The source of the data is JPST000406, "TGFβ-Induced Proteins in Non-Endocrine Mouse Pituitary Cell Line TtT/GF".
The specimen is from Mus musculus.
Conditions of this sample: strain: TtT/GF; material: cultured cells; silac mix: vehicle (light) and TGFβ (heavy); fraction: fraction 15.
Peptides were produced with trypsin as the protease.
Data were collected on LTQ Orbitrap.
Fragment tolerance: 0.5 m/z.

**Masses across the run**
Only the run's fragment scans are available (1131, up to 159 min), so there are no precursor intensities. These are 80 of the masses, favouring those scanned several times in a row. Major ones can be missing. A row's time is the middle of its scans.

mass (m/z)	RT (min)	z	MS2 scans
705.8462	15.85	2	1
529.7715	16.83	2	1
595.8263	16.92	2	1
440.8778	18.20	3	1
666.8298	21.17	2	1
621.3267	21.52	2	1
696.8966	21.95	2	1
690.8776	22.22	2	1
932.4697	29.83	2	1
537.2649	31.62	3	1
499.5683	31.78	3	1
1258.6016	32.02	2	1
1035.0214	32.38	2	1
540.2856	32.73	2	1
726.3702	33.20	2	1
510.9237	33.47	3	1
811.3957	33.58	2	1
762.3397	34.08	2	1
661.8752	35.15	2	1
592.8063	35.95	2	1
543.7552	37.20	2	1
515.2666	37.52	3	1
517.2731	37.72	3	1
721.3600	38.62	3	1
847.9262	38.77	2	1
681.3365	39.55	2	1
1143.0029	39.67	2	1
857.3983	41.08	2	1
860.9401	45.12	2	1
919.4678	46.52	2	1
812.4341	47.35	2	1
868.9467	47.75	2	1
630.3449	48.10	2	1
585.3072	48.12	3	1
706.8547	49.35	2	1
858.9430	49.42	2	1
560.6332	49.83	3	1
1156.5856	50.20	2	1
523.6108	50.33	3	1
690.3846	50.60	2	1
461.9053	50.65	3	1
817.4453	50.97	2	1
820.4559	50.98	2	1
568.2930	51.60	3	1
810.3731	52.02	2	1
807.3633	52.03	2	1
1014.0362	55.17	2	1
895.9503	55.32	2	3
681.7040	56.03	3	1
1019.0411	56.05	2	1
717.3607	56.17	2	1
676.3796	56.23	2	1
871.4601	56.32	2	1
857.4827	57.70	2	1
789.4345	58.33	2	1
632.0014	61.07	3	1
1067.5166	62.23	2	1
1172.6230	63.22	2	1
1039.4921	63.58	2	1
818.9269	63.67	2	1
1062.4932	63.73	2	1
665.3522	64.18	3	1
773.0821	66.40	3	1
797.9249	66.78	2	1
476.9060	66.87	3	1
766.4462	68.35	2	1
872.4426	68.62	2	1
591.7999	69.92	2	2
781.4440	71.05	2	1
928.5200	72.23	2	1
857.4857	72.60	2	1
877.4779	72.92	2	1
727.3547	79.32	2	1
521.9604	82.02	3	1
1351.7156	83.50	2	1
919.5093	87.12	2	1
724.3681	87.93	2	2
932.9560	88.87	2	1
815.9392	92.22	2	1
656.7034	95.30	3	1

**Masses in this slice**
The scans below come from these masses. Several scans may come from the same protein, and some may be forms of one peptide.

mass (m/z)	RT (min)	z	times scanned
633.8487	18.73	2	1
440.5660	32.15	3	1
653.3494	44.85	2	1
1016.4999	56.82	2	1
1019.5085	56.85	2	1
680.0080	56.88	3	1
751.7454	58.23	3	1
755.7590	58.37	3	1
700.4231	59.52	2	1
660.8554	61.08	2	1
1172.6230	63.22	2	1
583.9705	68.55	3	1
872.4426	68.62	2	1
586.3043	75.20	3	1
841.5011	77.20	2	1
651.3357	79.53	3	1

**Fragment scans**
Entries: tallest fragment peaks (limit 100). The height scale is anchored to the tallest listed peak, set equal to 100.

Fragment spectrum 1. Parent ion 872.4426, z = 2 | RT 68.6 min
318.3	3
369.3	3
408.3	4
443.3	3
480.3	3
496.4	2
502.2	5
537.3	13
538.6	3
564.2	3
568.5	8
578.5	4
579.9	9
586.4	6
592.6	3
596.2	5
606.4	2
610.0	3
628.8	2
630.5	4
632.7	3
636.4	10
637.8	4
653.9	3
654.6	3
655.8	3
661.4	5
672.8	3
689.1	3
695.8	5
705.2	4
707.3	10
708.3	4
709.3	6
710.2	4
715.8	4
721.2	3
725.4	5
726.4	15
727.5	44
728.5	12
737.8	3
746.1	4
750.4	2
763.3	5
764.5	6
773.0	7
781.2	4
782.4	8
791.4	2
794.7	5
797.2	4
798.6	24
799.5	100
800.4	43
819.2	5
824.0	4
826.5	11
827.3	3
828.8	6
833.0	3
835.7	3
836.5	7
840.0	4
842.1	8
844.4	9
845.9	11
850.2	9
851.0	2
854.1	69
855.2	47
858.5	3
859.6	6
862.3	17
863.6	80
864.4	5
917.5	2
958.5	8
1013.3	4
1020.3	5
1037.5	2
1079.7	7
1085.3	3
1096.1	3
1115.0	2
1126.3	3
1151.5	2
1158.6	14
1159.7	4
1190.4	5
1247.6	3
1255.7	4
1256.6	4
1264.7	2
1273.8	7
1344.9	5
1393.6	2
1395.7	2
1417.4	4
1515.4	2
Peak assignments: {"443.3": "a5", "480.3": "y4", "537.3": "y5", "579.9": "y11^2", "586.4": "b6", "636.4": "y6", "707.3": "y7", "708.3": "y7 isotope", "799.5": "y16-H2O^2", "826.5": "y8-H2O", "844.4": "y8", "863.6": "prec-H2O^2", "958.5": "y9", "1037.5": "b10", "1158.6": "y11", "1159.7": "y11 isotope", "1247.6": "b13-NH3", "1255.7": "y12-H2O", "1256.6": "y12-NH3", "1264.7": "b13", "1393.6": "b14-H2O"}
Peptide: QASLADSLNHAVGFASR [almost certain]
Source protein: Exportin-T (Xpot, Q9CRT8)

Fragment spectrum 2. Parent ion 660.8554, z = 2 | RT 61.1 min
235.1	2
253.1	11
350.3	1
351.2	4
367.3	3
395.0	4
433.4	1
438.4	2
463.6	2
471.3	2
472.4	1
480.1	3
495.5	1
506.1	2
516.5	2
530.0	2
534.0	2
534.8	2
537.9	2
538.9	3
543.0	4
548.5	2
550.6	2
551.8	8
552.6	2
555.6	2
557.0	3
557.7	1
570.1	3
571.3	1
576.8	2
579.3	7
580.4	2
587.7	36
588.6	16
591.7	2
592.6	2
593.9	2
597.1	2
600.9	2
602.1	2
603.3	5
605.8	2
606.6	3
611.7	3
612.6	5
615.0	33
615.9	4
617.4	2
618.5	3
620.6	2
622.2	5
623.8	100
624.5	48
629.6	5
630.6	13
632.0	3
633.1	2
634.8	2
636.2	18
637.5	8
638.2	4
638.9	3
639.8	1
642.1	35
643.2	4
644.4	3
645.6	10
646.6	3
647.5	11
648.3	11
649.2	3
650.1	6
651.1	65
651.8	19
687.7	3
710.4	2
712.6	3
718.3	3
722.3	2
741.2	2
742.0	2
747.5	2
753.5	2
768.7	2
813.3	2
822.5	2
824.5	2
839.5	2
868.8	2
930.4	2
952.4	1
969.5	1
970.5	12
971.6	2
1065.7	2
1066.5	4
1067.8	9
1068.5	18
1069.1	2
Peak assignments: {"253.1": "b2", "351.2": "y3", "824.5": "y8", "970.5": "b9", "1067.8": "b10", "1068.5": "y10"}
Peptide: DHPFGFVAVPTK(+6.02) [about even]
Source protein: SUMO-conjugating enzyme UBC9 (Ube2i, P63280), if the peptide is right

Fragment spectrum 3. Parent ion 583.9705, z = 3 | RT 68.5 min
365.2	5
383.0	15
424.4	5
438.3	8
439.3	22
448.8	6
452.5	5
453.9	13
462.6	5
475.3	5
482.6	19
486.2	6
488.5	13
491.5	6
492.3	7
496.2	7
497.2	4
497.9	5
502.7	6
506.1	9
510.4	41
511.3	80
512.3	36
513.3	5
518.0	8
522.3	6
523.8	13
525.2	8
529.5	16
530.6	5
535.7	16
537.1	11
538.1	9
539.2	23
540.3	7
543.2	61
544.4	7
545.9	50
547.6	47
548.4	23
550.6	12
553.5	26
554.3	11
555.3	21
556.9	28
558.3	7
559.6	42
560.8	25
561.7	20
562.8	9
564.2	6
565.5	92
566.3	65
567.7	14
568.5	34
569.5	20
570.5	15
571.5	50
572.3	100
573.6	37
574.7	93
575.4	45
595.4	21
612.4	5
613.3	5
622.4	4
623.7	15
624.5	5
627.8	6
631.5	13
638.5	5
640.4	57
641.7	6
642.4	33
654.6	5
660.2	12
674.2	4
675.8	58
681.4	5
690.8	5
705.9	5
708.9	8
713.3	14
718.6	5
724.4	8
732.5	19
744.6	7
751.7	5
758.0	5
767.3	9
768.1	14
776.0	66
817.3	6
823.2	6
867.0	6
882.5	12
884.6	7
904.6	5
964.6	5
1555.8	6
Against scan 1, the neutral mass is about 6.02 Da heavier. Shifted by that mass: that scan's y4 to 486.2, y5 to 543.2, y6 to 642.4, y7 to 713.3, y9 to 964.6.
Peak assignments: {"383.0": "b4-NH3 or y11-H2O^3", "482.6": "y9^2 or y14-H2O^3", "486.2": "y4", "510.4": "b10-H2O^2", "518.0": "y15^3", "525.2": "y5-H2O", "539.2": "y10^2", "543.2": "y5", "544.4": "y5 isotope", "545.9": "b11-H2O^2", "595.4": "b12-H2O^2", "623.7": "b13-H2O^2", "631.5": "y12-H2O^2", "640.4": "y12^2", "642.4": "y6", "675.8": "y13^2", "713.3": "y7", "732.5": "y14^2", "776.0": "y15^2", "882.5": "b9-H2O", "964.6": "y9"}
Peptide: QASLADSLNHAVGFASR(+6.02) [almost certain]
Source protein: Exportin-T (Xpot, Q9CRT8)

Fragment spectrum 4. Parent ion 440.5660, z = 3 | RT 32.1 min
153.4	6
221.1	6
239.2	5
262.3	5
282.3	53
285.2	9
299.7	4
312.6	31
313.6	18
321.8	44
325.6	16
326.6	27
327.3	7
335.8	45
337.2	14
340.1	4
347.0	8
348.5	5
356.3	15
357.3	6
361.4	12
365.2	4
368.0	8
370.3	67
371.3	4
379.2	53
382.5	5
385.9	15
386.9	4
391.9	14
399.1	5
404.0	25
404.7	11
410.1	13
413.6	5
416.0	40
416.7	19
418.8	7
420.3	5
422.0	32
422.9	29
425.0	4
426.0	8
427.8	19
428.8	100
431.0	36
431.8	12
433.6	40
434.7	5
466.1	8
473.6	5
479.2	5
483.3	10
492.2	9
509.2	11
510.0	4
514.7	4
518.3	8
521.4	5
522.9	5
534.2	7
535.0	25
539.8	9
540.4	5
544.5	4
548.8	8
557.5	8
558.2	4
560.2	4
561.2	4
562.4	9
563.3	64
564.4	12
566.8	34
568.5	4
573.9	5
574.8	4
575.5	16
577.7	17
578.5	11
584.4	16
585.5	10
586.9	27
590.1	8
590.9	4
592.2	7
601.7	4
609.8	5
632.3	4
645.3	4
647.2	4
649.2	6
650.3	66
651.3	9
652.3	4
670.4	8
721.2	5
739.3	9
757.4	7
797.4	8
Peak assignments: {"282.3": "y5^2", "285.2": "b2", "325.6": "y6^2", "326.6": "b5-H2O^2", "335.8": "b5^2", "337.2": "y3", "370.3": "b6-H2O^2", "379.2": "b6^2", "422.0": "b3", "427.8": "b7^2", "466.1": "y4", "483.3": "b8-H2O^2", "492.2": "b8^2", "539.8": "b9-H2O^2", "563.3": "y5", "564.4": "y5 isotope", "575.5": "b10-H2O^2", "584.4": "b10^2", "586.9": "y10^2", "650.3": "y6", "651.3": "y6 isotope", "670.4": "b5", "739.3": "b6-H2O", "757.4": "b6", "797.4": "y7"}
Peptide: FHHTFSPEIAK(+6.02) [almost certain]
Source protein: Protein disulfide-isomerase A4 (Pdia4, P08003)

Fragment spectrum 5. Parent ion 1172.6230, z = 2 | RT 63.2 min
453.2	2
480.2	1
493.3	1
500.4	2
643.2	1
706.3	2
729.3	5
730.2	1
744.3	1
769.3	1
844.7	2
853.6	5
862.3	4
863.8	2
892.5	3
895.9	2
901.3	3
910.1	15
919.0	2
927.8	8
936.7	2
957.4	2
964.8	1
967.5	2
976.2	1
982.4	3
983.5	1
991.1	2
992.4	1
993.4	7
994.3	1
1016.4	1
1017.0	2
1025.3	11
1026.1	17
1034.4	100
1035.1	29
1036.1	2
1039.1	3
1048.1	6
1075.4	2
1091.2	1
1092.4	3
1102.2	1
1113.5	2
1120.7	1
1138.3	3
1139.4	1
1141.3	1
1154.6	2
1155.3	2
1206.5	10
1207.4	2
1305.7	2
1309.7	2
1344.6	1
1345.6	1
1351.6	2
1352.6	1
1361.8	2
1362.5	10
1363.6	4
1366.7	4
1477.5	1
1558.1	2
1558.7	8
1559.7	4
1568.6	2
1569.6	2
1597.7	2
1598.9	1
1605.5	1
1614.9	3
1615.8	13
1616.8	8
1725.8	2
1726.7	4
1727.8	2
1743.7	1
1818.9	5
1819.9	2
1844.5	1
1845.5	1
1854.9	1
Peak assignments: {"892.5": "y8", "927.8": "y18-H2O^2 or y18-NH3^2", "982.4": "b9", "983.5": "b9 isotope", "993.4": "y9", "994.3": "y9 isotope", "1025.3": "y20-H2O^2", "1034.4": "y20^2", "1092.4": "y10", "1206.5": "y11", "1207.4": "y11 isotope", "1305.7": "y12", "1362.5": "y13", "1363.6": "y13 isotope", "1558.7": "y15", "1559.7": "y15 isotope", "1615.8": "y16 or b15", "1726.7": "y17-NH3", "1727.8": "y17-NH3 isotope"}
Peptide: YIPVQQGPVGVNVTYGGDHIPK(+6.02) [almost certain]
Source protein: Filamin-A (Flna, Q8BTM8)

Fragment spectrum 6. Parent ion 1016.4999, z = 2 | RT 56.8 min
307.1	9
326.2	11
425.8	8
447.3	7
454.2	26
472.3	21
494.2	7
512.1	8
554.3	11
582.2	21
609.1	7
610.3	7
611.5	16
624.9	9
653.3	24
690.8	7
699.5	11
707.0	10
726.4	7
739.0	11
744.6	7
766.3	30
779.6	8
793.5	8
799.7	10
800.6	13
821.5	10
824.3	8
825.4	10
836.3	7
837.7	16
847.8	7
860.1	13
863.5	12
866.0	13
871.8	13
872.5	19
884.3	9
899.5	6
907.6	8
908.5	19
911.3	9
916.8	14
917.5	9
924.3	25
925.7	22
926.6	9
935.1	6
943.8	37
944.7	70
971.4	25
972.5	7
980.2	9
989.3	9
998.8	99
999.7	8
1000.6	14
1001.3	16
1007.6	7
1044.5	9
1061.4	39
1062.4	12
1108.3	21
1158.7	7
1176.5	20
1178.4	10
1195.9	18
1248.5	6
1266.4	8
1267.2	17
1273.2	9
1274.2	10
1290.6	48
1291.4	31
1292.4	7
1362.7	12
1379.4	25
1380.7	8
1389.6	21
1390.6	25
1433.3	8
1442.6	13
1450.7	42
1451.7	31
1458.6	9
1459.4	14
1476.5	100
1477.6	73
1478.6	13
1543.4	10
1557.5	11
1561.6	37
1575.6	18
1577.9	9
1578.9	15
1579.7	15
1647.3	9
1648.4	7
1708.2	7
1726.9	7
Peak assignments: {"307.1": "y2", "454.2": "y3", "582.2": "y4", "653.3": "y5", "739.0": "y13^2", "766.3": "y6", "824.3": "y15^2", "863.5": "b17^2", "924.3": "y8", "971.4": "b10", "972.5": "b10 isotope", "1007.6": "prec-H2O^2", "1061.4": "y9", "1062.4": "y9 isotope", "1108.3": "b11", "1176.5": "y10", "1178.4": "b12-NH3", "1248.5": "b13-H2O", "1266.4": "b13", "1290.6": "y11", "1389.6": "y12", "1450.7": "b15", "1451.7": "b15 isotope", "1458.6": "y13-H2O", "1476.5": "y13", "1477.6": "y13 isotope", "1575.6": "y14"}
Peptide: ISNAAVSVNDHSALAQFC(+57.02)K [almost certain]
Source protein: Trifunctional purine biosynthetic protein adenosine-3 (Gart, Q64737)

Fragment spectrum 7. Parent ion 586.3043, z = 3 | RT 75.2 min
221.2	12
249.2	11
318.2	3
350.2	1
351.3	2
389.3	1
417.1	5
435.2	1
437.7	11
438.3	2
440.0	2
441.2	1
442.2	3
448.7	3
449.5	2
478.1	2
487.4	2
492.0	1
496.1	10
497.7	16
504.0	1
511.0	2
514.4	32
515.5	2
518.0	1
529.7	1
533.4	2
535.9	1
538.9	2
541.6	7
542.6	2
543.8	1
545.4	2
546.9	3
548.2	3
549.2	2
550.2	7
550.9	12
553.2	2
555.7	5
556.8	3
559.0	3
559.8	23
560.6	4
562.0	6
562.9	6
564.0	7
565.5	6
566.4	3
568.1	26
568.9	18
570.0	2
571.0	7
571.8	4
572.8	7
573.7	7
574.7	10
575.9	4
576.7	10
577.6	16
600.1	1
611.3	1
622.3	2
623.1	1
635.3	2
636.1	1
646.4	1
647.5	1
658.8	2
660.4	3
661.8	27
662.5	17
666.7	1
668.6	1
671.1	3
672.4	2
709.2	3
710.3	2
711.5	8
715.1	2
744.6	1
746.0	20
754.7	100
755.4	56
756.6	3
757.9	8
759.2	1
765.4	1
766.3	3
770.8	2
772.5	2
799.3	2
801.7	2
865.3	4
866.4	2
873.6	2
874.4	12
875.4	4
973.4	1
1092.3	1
Peak assignments: {"221.2": "a2", "249.2": "b2", "318.2": "b3-H2O", "417.1": "b4-H2O", "437.7": "y8^2", "442.2": "b7^2", "487.4": "y9^2", "559.8": "y10-H2O^2", "661.8": "y11^2", "711.5": "y12^2", "746.0": "y13-H2O^2", "754.7": "y13^2", "766.3": "b6-H2O", "874.4": "y8", "875.4": "y8 isotope"}
Peptide: TFSVWYVPEVTGTHK(+6.02) [almost certain]
Source protein: Filamin-A (Flna, Q8BTM8)

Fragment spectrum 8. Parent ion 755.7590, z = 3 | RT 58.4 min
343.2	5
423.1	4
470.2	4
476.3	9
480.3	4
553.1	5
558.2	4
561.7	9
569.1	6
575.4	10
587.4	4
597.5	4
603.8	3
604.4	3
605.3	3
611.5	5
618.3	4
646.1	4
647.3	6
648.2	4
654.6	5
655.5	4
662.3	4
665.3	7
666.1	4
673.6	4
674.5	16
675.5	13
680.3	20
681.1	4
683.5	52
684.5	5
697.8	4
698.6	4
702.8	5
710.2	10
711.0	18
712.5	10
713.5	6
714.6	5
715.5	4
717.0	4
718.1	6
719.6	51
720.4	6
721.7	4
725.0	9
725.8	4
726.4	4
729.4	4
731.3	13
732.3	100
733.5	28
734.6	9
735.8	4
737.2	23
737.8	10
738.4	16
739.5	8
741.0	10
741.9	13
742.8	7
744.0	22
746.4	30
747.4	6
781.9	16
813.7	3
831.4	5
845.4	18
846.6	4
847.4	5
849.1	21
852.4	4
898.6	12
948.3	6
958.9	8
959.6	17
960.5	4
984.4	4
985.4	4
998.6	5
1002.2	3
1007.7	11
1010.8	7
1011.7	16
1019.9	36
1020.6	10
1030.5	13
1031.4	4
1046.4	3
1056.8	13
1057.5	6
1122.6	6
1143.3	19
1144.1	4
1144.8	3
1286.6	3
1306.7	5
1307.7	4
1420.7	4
Peak assignments: {"470.2": "b4", "476.3": "y4", "561.7": "y10^2", "604.4": "y5", "618.3": "y11^2", "680.3": "y18^3", "711.0": "b12^2", "732.3": "y7", "781.9": "y14^2", "845.4": "y8", "846.6": "y8 isotope", "849.1": "y15^2", "898.6": "y16^2", "959.6": "y9", "960.5": "y9 isotope", "1007.7": "b18^2", "1019.9": "y18^2", "1030.5": "b9", "1031.4": "b9 isotope", "1056.8": "b19^2", "1122.6": "y10", "1306.7": "b11", "1307.7": "b11 isotope", "1420.7": "b12"}
Peptide: IINEVK(+6.02)PTEIYNLGAQSHVK(+6.02) [almost certain]
Source protein: GDP-mannose 4,6 dehydratase (Gmds, Q8K0C9)

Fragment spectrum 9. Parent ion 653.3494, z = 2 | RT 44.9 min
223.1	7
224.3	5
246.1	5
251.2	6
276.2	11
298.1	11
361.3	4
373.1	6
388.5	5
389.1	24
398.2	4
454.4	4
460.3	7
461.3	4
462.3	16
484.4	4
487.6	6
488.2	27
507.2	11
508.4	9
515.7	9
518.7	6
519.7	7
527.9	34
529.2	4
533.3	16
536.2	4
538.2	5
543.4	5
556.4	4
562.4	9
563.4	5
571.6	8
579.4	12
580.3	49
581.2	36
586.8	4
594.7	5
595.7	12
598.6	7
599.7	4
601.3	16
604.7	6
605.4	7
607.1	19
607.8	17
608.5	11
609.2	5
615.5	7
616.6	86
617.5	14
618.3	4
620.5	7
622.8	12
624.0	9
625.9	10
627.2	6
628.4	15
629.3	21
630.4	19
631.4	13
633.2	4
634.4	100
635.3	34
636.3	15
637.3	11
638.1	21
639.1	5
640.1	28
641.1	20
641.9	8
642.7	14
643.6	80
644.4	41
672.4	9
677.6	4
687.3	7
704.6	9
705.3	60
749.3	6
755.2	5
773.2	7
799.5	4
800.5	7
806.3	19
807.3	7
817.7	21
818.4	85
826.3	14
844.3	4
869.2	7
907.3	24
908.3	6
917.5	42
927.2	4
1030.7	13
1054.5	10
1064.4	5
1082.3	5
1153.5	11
Peak assignments: {"276.2": "b2", "389.1": "b3", "460.3": "a4", "462.3": "y4", "488.2": "b4", "515.7": "y10^2", "533.3": "y5", "601.3": "b5", "634.4": "y6", "635.3": "y6 isotope", "672.4": "b6", "687.3": "y7-H2O", "705.3": "y7", "800.5": "y8-H2O", "818.4": "y8", "844.3": "b8", "917.5": "y9", "1030.7": "y10", "1054.5": "a10", "1153.5": "b11"}
Peptide: DC(+57.02)LVLATATHAK(+6.02) [almost certain]
Source protein: Gem-associated protein 5 (Gemin5, Q8BX17)

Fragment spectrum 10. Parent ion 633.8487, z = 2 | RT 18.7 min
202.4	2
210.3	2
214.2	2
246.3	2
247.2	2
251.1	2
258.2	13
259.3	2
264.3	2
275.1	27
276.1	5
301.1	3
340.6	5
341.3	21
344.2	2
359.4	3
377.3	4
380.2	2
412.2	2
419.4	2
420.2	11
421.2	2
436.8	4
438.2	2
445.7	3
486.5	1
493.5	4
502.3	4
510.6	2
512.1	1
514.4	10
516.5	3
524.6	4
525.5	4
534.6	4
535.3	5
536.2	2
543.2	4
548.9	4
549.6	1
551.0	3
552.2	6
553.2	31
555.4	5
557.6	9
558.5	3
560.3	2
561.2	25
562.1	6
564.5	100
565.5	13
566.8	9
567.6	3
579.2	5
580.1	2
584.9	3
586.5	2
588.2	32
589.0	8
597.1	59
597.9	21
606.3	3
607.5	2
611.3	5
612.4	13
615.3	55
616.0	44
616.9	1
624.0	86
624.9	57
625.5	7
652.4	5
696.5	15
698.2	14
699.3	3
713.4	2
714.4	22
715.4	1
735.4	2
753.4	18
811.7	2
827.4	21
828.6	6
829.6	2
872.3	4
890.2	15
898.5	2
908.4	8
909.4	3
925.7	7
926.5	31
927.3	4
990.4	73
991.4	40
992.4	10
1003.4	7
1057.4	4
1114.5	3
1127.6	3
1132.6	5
Peak assignments: {"341.3": "y3", "377.3": "b3", "445.7": "y8^2", "502.3": "y9^2", "514.4": "b4", "553.2": "y5", "566.8": "y10^2", "615.3": "b5", "652.4": "y6", "696.5": "b6-H2O", "714.4": "b6", "715.4": "b6 isotope", "753.4": "y7", "908.4": "b8-H2O", "926.5": "b8", "927.3": "b8 isotope", "1003.4": "y9", "1132.6": "y10"}
Peptide: K(+6.02)EIHTVPDMGK(+6.02) [almost certain]
Source protein: Serine/threonine-protein phosphatase 2A activator (Ptpa, P58389)

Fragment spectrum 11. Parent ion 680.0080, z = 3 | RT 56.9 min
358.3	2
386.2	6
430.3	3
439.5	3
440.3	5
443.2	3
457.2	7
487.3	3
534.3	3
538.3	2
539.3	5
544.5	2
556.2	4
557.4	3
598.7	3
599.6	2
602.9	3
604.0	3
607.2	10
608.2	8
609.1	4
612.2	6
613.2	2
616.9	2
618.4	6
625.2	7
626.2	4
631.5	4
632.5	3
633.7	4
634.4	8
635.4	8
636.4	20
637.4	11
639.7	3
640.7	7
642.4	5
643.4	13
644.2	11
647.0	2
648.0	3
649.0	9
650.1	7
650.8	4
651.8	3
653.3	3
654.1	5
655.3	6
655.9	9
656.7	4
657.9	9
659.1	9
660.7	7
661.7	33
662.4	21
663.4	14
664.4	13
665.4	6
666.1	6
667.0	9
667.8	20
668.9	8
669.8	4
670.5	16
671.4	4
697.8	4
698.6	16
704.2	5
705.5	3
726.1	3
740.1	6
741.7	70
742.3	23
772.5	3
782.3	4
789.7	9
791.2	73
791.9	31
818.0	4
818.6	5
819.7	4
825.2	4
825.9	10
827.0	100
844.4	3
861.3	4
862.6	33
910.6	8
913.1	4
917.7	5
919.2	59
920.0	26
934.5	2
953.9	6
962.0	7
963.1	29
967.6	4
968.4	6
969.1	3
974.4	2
Peak assignments: {"386.2": "b4", "457.2": "b5", "643.4": "b7", "649.0": "y11^2", "698.6": "y12^2", "741.7": "y13^2", "742.3": "b8", "791.2": "y14^2", "827.0": "y15^2", "862.6": "y16^2", "919.2": "y17^2", "963.1": "y18^2"}
Peptide: ISNAAVSVNDHSALAQFC(+57.02)K(+6.02) [almost certain]
Source protein: Trifunctional purine biosynthetic protein adenosine-3 (Gart, Q64737)

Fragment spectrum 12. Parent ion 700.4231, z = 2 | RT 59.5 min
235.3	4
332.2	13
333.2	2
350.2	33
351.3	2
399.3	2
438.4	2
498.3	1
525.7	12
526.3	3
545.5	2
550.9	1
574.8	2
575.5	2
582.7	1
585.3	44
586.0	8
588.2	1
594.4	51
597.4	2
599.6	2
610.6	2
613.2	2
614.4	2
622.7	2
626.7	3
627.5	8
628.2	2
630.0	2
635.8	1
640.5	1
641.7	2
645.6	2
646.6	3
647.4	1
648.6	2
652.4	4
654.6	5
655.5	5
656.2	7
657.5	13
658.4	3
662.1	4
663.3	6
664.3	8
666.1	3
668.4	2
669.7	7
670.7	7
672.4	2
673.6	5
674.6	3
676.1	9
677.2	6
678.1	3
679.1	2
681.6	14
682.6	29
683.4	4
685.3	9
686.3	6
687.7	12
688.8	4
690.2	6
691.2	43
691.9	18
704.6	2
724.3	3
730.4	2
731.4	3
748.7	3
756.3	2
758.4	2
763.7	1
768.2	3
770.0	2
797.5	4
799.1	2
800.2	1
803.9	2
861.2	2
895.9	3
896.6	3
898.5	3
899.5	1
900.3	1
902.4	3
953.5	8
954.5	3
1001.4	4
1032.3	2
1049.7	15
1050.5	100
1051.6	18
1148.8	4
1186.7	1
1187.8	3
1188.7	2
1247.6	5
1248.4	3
Peak assignments: {"332.2": "b3-H2O", "350.2": "b3", "351.3": "b3 isotope", "525.7": "y10^2", "585.3": "b6-H2O or y11-H2O^2", "594.4": "y11^2", "597.4": "y5", "656.2": "b7-H2O", "691.2": "prec-H2O^2", "797.5": "y7", "902.4": "b9", "953.5": "y9", "954.5": "y9 isotope", "1001.4": "b10", "1050.5": "y10", "1051.6": "y10 isotope", "1148.8": "b11", "1247.6": "b12", "1248.4": "b12 isotope"}
Peptide: LVHPGVAEVVFVK(+6.02) [almost certain]
Source protein: Polymerase delta-interacting protein 3 (Poldip3, Q8BG81)

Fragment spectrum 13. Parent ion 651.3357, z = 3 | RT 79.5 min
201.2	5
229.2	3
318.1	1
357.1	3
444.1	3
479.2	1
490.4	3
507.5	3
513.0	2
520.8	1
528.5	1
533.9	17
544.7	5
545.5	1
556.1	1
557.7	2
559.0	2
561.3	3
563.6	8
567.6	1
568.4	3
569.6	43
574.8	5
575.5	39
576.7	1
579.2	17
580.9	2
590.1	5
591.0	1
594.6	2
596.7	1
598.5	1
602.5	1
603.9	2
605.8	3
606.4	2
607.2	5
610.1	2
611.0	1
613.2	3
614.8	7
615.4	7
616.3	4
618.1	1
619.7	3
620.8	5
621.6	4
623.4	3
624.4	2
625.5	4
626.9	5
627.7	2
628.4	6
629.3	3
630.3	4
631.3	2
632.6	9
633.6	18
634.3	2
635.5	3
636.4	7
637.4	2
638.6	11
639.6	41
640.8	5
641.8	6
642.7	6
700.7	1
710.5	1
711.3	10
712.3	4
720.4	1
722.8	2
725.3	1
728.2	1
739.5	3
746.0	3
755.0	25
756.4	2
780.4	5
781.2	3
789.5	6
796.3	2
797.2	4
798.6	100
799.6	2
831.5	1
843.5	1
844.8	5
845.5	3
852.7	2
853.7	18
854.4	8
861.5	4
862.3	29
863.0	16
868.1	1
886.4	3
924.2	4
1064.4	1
Peak assignments: {"201.2": "a2", "229.2": "b2", "357.1": "b3", "444.1": "b4", "490.4": "y8^2", "533.9": "y9^2", "569.6": "y15-H2O^3", "575.5": "y15^3", "615.4": "y5", "616.3": "y5 isotope", "711.3": "y12^2 or y6-NH3", "755.0": "y13^2", "798.6": "y14^2", "853.7": "y15-H2O^2", "862.3": "y15^2"}
Peptide: DLQSSNQLSNHISSLFR(+6.02) [almost certain]
Source protein: Glucose-6-phosphate 1-dehydrogenase X (G6pdx, Q00612) (or a close relative)

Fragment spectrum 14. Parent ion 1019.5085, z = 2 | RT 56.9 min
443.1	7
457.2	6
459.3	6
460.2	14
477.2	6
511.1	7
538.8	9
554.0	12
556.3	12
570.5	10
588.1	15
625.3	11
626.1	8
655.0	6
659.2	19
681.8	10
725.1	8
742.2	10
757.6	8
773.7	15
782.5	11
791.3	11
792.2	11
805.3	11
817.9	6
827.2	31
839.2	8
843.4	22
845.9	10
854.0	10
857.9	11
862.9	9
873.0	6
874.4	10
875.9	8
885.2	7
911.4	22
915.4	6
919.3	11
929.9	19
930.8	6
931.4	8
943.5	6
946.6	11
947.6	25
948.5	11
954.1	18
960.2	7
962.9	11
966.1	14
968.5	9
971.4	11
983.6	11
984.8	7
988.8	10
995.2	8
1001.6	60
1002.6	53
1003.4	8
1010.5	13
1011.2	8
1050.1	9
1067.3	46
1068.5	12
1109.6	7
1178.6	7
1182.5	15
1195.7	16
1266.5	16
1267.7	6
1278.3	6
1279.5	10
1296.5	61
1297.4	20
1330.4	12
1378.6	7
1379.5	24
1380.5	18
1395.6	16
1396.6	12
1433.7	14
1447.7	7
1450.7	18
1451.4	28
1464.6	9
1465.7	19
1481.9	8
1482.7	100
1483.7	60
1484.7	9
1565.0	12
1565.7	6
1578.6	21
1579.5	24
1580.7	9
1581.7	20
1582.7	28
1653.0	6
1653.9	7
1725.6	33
Same neutral mass as scan 11, in a different charge state and at about the same time. Shared peaks include that scan's b5, b8, y14^2, y15^2, y17^2 and y18^2.
Peak assignments: {"443.1": "y3-NH3", "457.2": "b5", "460.2": "y3", "556.3": "b6", "588.1": "y4", "659.2": "y5", "725.1": "b8-NH3", "742.2": "b8", "791.3": "y14^2", "817.9": "y15-H2O^2", "827.2": "y15^2", "839.2": "b9-NH3", "843.4": "y7", "919.3": "y17^2", "962.9": "y18^2", "971.4": "b10", "1010.5": "prec-H2O^2", "1067.3": "y9", "1068.5": "y9 isotope", "1178.6": "b12-NH3", "1182.5": "y10", "1266.5": "b13", "1267.7": "b13 isotope", "1279.5": "y11-NH3", "1296.5": "y11", "1297.4": "y11 isotope", "1378.6": "y12-NH3", "1379.5": "b14", "1380.5": "b14 isotope", "1395.6": "y12", "1396.6": "y12 isotope", "1433.7": "b15-NH3", "1450.7": "b15", "1464.6": "y13-H2O", "1482.7": "y13", "1483.7": "y13 isotope", "1578.6": "b16", "1579.5": "b16 isotope", "1581.7": "y14", "1725.6": "b17"}
Peptide: ISNAAVSVNDHSALAQFC(+57.02)K(+6.02) [almost certain]
Source protein: Trifunctional purine biosynthetic protein adenosine-3 (Gart, Q64737)

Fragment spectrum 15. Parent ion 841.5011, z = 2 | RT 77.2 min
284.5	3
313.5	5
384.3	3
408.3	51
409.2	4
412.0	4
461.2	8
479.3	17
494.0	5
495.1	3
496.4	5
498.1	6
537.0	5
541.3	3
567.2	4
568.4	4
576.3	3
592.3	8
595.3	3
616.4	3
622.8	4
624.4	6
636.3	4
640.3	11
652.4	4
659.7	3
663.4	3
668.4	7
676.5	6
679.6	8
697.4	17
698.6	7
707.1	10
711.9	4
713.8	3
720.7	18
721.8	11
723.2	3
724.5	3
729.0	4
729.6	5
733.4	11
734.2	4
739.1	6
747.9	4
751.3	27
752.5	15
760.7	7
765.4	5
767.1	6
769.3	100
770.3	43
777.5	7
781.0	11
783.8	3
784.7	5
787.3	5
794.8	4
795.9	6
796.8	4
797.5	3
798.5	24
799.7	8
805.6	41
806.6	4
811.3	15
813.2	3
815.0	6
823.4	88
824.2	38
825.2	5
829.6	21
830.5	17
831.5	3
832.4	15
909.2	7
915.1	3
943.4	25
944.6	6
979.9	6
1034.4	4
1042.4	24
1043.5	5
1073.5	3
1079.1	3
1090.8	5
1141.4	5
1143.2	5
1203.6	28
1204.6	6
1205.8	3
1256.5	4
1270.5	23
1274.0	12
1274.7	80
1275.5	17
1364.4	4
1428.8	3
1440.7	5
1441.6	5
Peak assignments: {"408.3": "y4", "409.2": "y4 isotope", "412.0": "b4", "461.2": "y5-H2O", "479.3": "y5", "541.3": "b5", "592.3": "y6", "640.3": "b6", "720.7": "y14^2", "832.4": "prec-H2O^2", "943.4": "y9", "1042.4": "y10", "1043.5": "y10 isotope", "1073.5": "b10-NH3", "1141.4": "y11", "1203.6": "b11", "1204.6": "b11 isotope", "1270.5": "y12", "1274.7": "b12", "1275.5": "b12 isotope", "1428.8": "b14", "1440.7": "y14", "1441.6": "y14 isotope"}
Peptide: LQAVEVVITHLAPGTK(+6.02) [almost certain]
Source protein: Calcium-regulated heat stable protein 1 (Carhsp1, Q9CR86)

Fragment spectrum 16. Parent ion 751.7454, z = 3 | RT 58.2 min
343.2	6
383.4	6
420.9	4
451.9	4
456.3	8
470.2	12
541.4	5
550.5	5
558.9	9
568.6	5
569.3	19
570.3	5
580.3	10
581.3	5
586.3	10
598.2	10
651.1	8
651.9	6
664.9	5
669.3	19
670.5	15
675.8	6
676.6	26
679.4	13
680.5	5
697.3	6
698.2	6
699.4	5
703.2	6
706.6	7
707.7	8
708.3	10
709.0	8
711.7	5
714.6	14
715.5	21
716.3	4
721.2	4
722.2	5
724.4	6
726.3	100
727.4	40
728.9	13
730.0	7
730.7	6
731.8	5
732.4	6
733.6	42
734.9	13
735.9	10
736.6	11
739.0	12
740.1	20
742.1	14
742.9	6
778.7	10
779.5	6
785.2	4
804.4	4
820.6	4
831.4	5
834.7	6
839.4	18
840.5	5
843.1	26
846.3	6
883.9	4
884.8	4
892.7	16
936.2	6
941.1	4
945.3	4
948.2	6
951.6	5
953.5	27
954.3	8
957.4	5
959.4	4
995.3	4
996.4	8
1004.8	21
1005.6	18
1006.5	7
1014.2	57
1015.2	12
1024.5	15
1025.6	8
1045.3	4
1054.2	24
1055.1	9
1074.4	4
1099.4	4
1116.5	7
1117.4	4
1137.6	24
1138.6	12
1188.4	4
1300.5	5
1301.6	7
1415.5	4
Against scan 8, this peptide measures about 12.04 Da lighter. Shifted by that mass, divided by the ion's charge: that scan's y15^2 to 843.1, y18^2 to 1014.2, y18^3 to 676.6.
Peak assignments: {"470.2": "y4 or b4", "558.9": "y10^2", "569.3": "b5 or b10^2", "580.3": "y5-H2O", "598.2": "y5", "669.3": "y6", "676.6": "y18^3", "697.3": "b6", "708.3": "y7-H2O or b12^2", "726.3": "y7", "727.4": "y7 isotope", "778.7": "y14^2", "839.4": "y8", "840.5": "y8 isotope", "843.1": "y15^2", "892.7": "y16^2 or b16^2", "953.5": "y9", "954.3": "y9 isotope", "1014.2": "y18^2", "1024.5": "b9", "1025.6": "b9 isotope", "1054.2": "b19^2", "1116.5": "y10", "1117.4": "y10 isotope", "1137.6": "b10", "1138.6": "b10 isotope"}
Peptide: IINEVKPTEIYNLGAQSHVK [almost certain]
Source protein: GDP-mannose 4,6 dehydratase (Gmds, Q8K0C9)

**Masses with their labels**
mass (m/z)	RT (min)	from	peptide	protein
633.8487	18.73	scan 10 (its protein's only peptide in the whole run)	K(+6.02)EIHTVPDMGK(+6.02)	Ptpa (rests on one peptide)
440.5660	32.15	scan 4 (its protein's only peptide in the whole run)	FHHTFSPEIAK(+6.02)	Pdia4 (rests on one peptide)
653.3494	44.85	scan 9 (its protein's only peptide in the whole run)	DC(+57.02)LVLATATHAK(+6.02)	Gemin5 (rests on one peptide)
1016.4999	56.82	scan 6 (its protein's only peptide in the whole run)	ISNAAVSVNDHSALAQFC(+57.02)K	Gart (rests on one peptide)
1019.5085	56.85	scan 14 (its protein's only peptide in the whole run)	ISNAAVSVNDHSALAQFC(+57.02)K(+6.02)	Gart (rests on one peptide)
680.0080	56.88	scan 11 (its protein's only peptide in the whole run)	ISNAAVSVNDHSALAQFC(+57.02)K(+6.02)	Gart (rests on one peptide)
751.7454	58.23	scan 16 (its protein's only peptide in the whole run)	IINEVKPTEIYNLGAQSHVK	Gmds (rests on one peptide)
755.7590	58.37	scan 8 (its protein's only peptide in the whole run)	IINEVK(+6.02)PTEIYNLGAQSHVK(+6.02)	Gmds (rests on one peptide)
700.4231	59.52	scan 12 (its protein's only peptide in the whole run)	LVHPGVAEVVFVK(+6.02)	Poldip3 (rests on one peptide)
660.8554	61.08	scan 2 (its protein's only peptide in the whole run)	DHPFGFVAVPTK(+6.02) (uncertain)	Ube2i, if the peptide is right (rests on one peptide)
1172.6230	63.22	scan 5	YIPVQQGPVGVNVTYGGDHIPK(+6.02)	Flna
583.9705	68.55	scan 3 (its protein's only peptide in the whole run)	QASLADSLNHAVGFASR(+6.02)	Xpot (rests on one peptide)
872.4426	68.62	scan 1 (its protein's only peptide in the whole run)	QASLADSLNHAVGFASR	Xpot (rests on one peptide)
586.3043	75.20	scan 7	TFSVWYVPEVTGTHK(+6.02)	Flna
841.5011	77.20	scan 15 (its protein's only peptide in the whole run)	LQAVEVVITHLAPGTK(+6.02)	Carhsp1 (rests on one peptide)
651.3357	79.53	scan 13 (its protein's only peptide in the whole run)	DLQSSNQLSNHISSLFR(+6.02)	G6pdx (or a close relative) (rests on one peptide)

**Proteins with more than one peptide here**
- Scans 5 and 7: 2 peptides of Filamin-A (Flna, Q8BTM8). These scans cover residues 341-355 and 937-958 of its 2647 residues.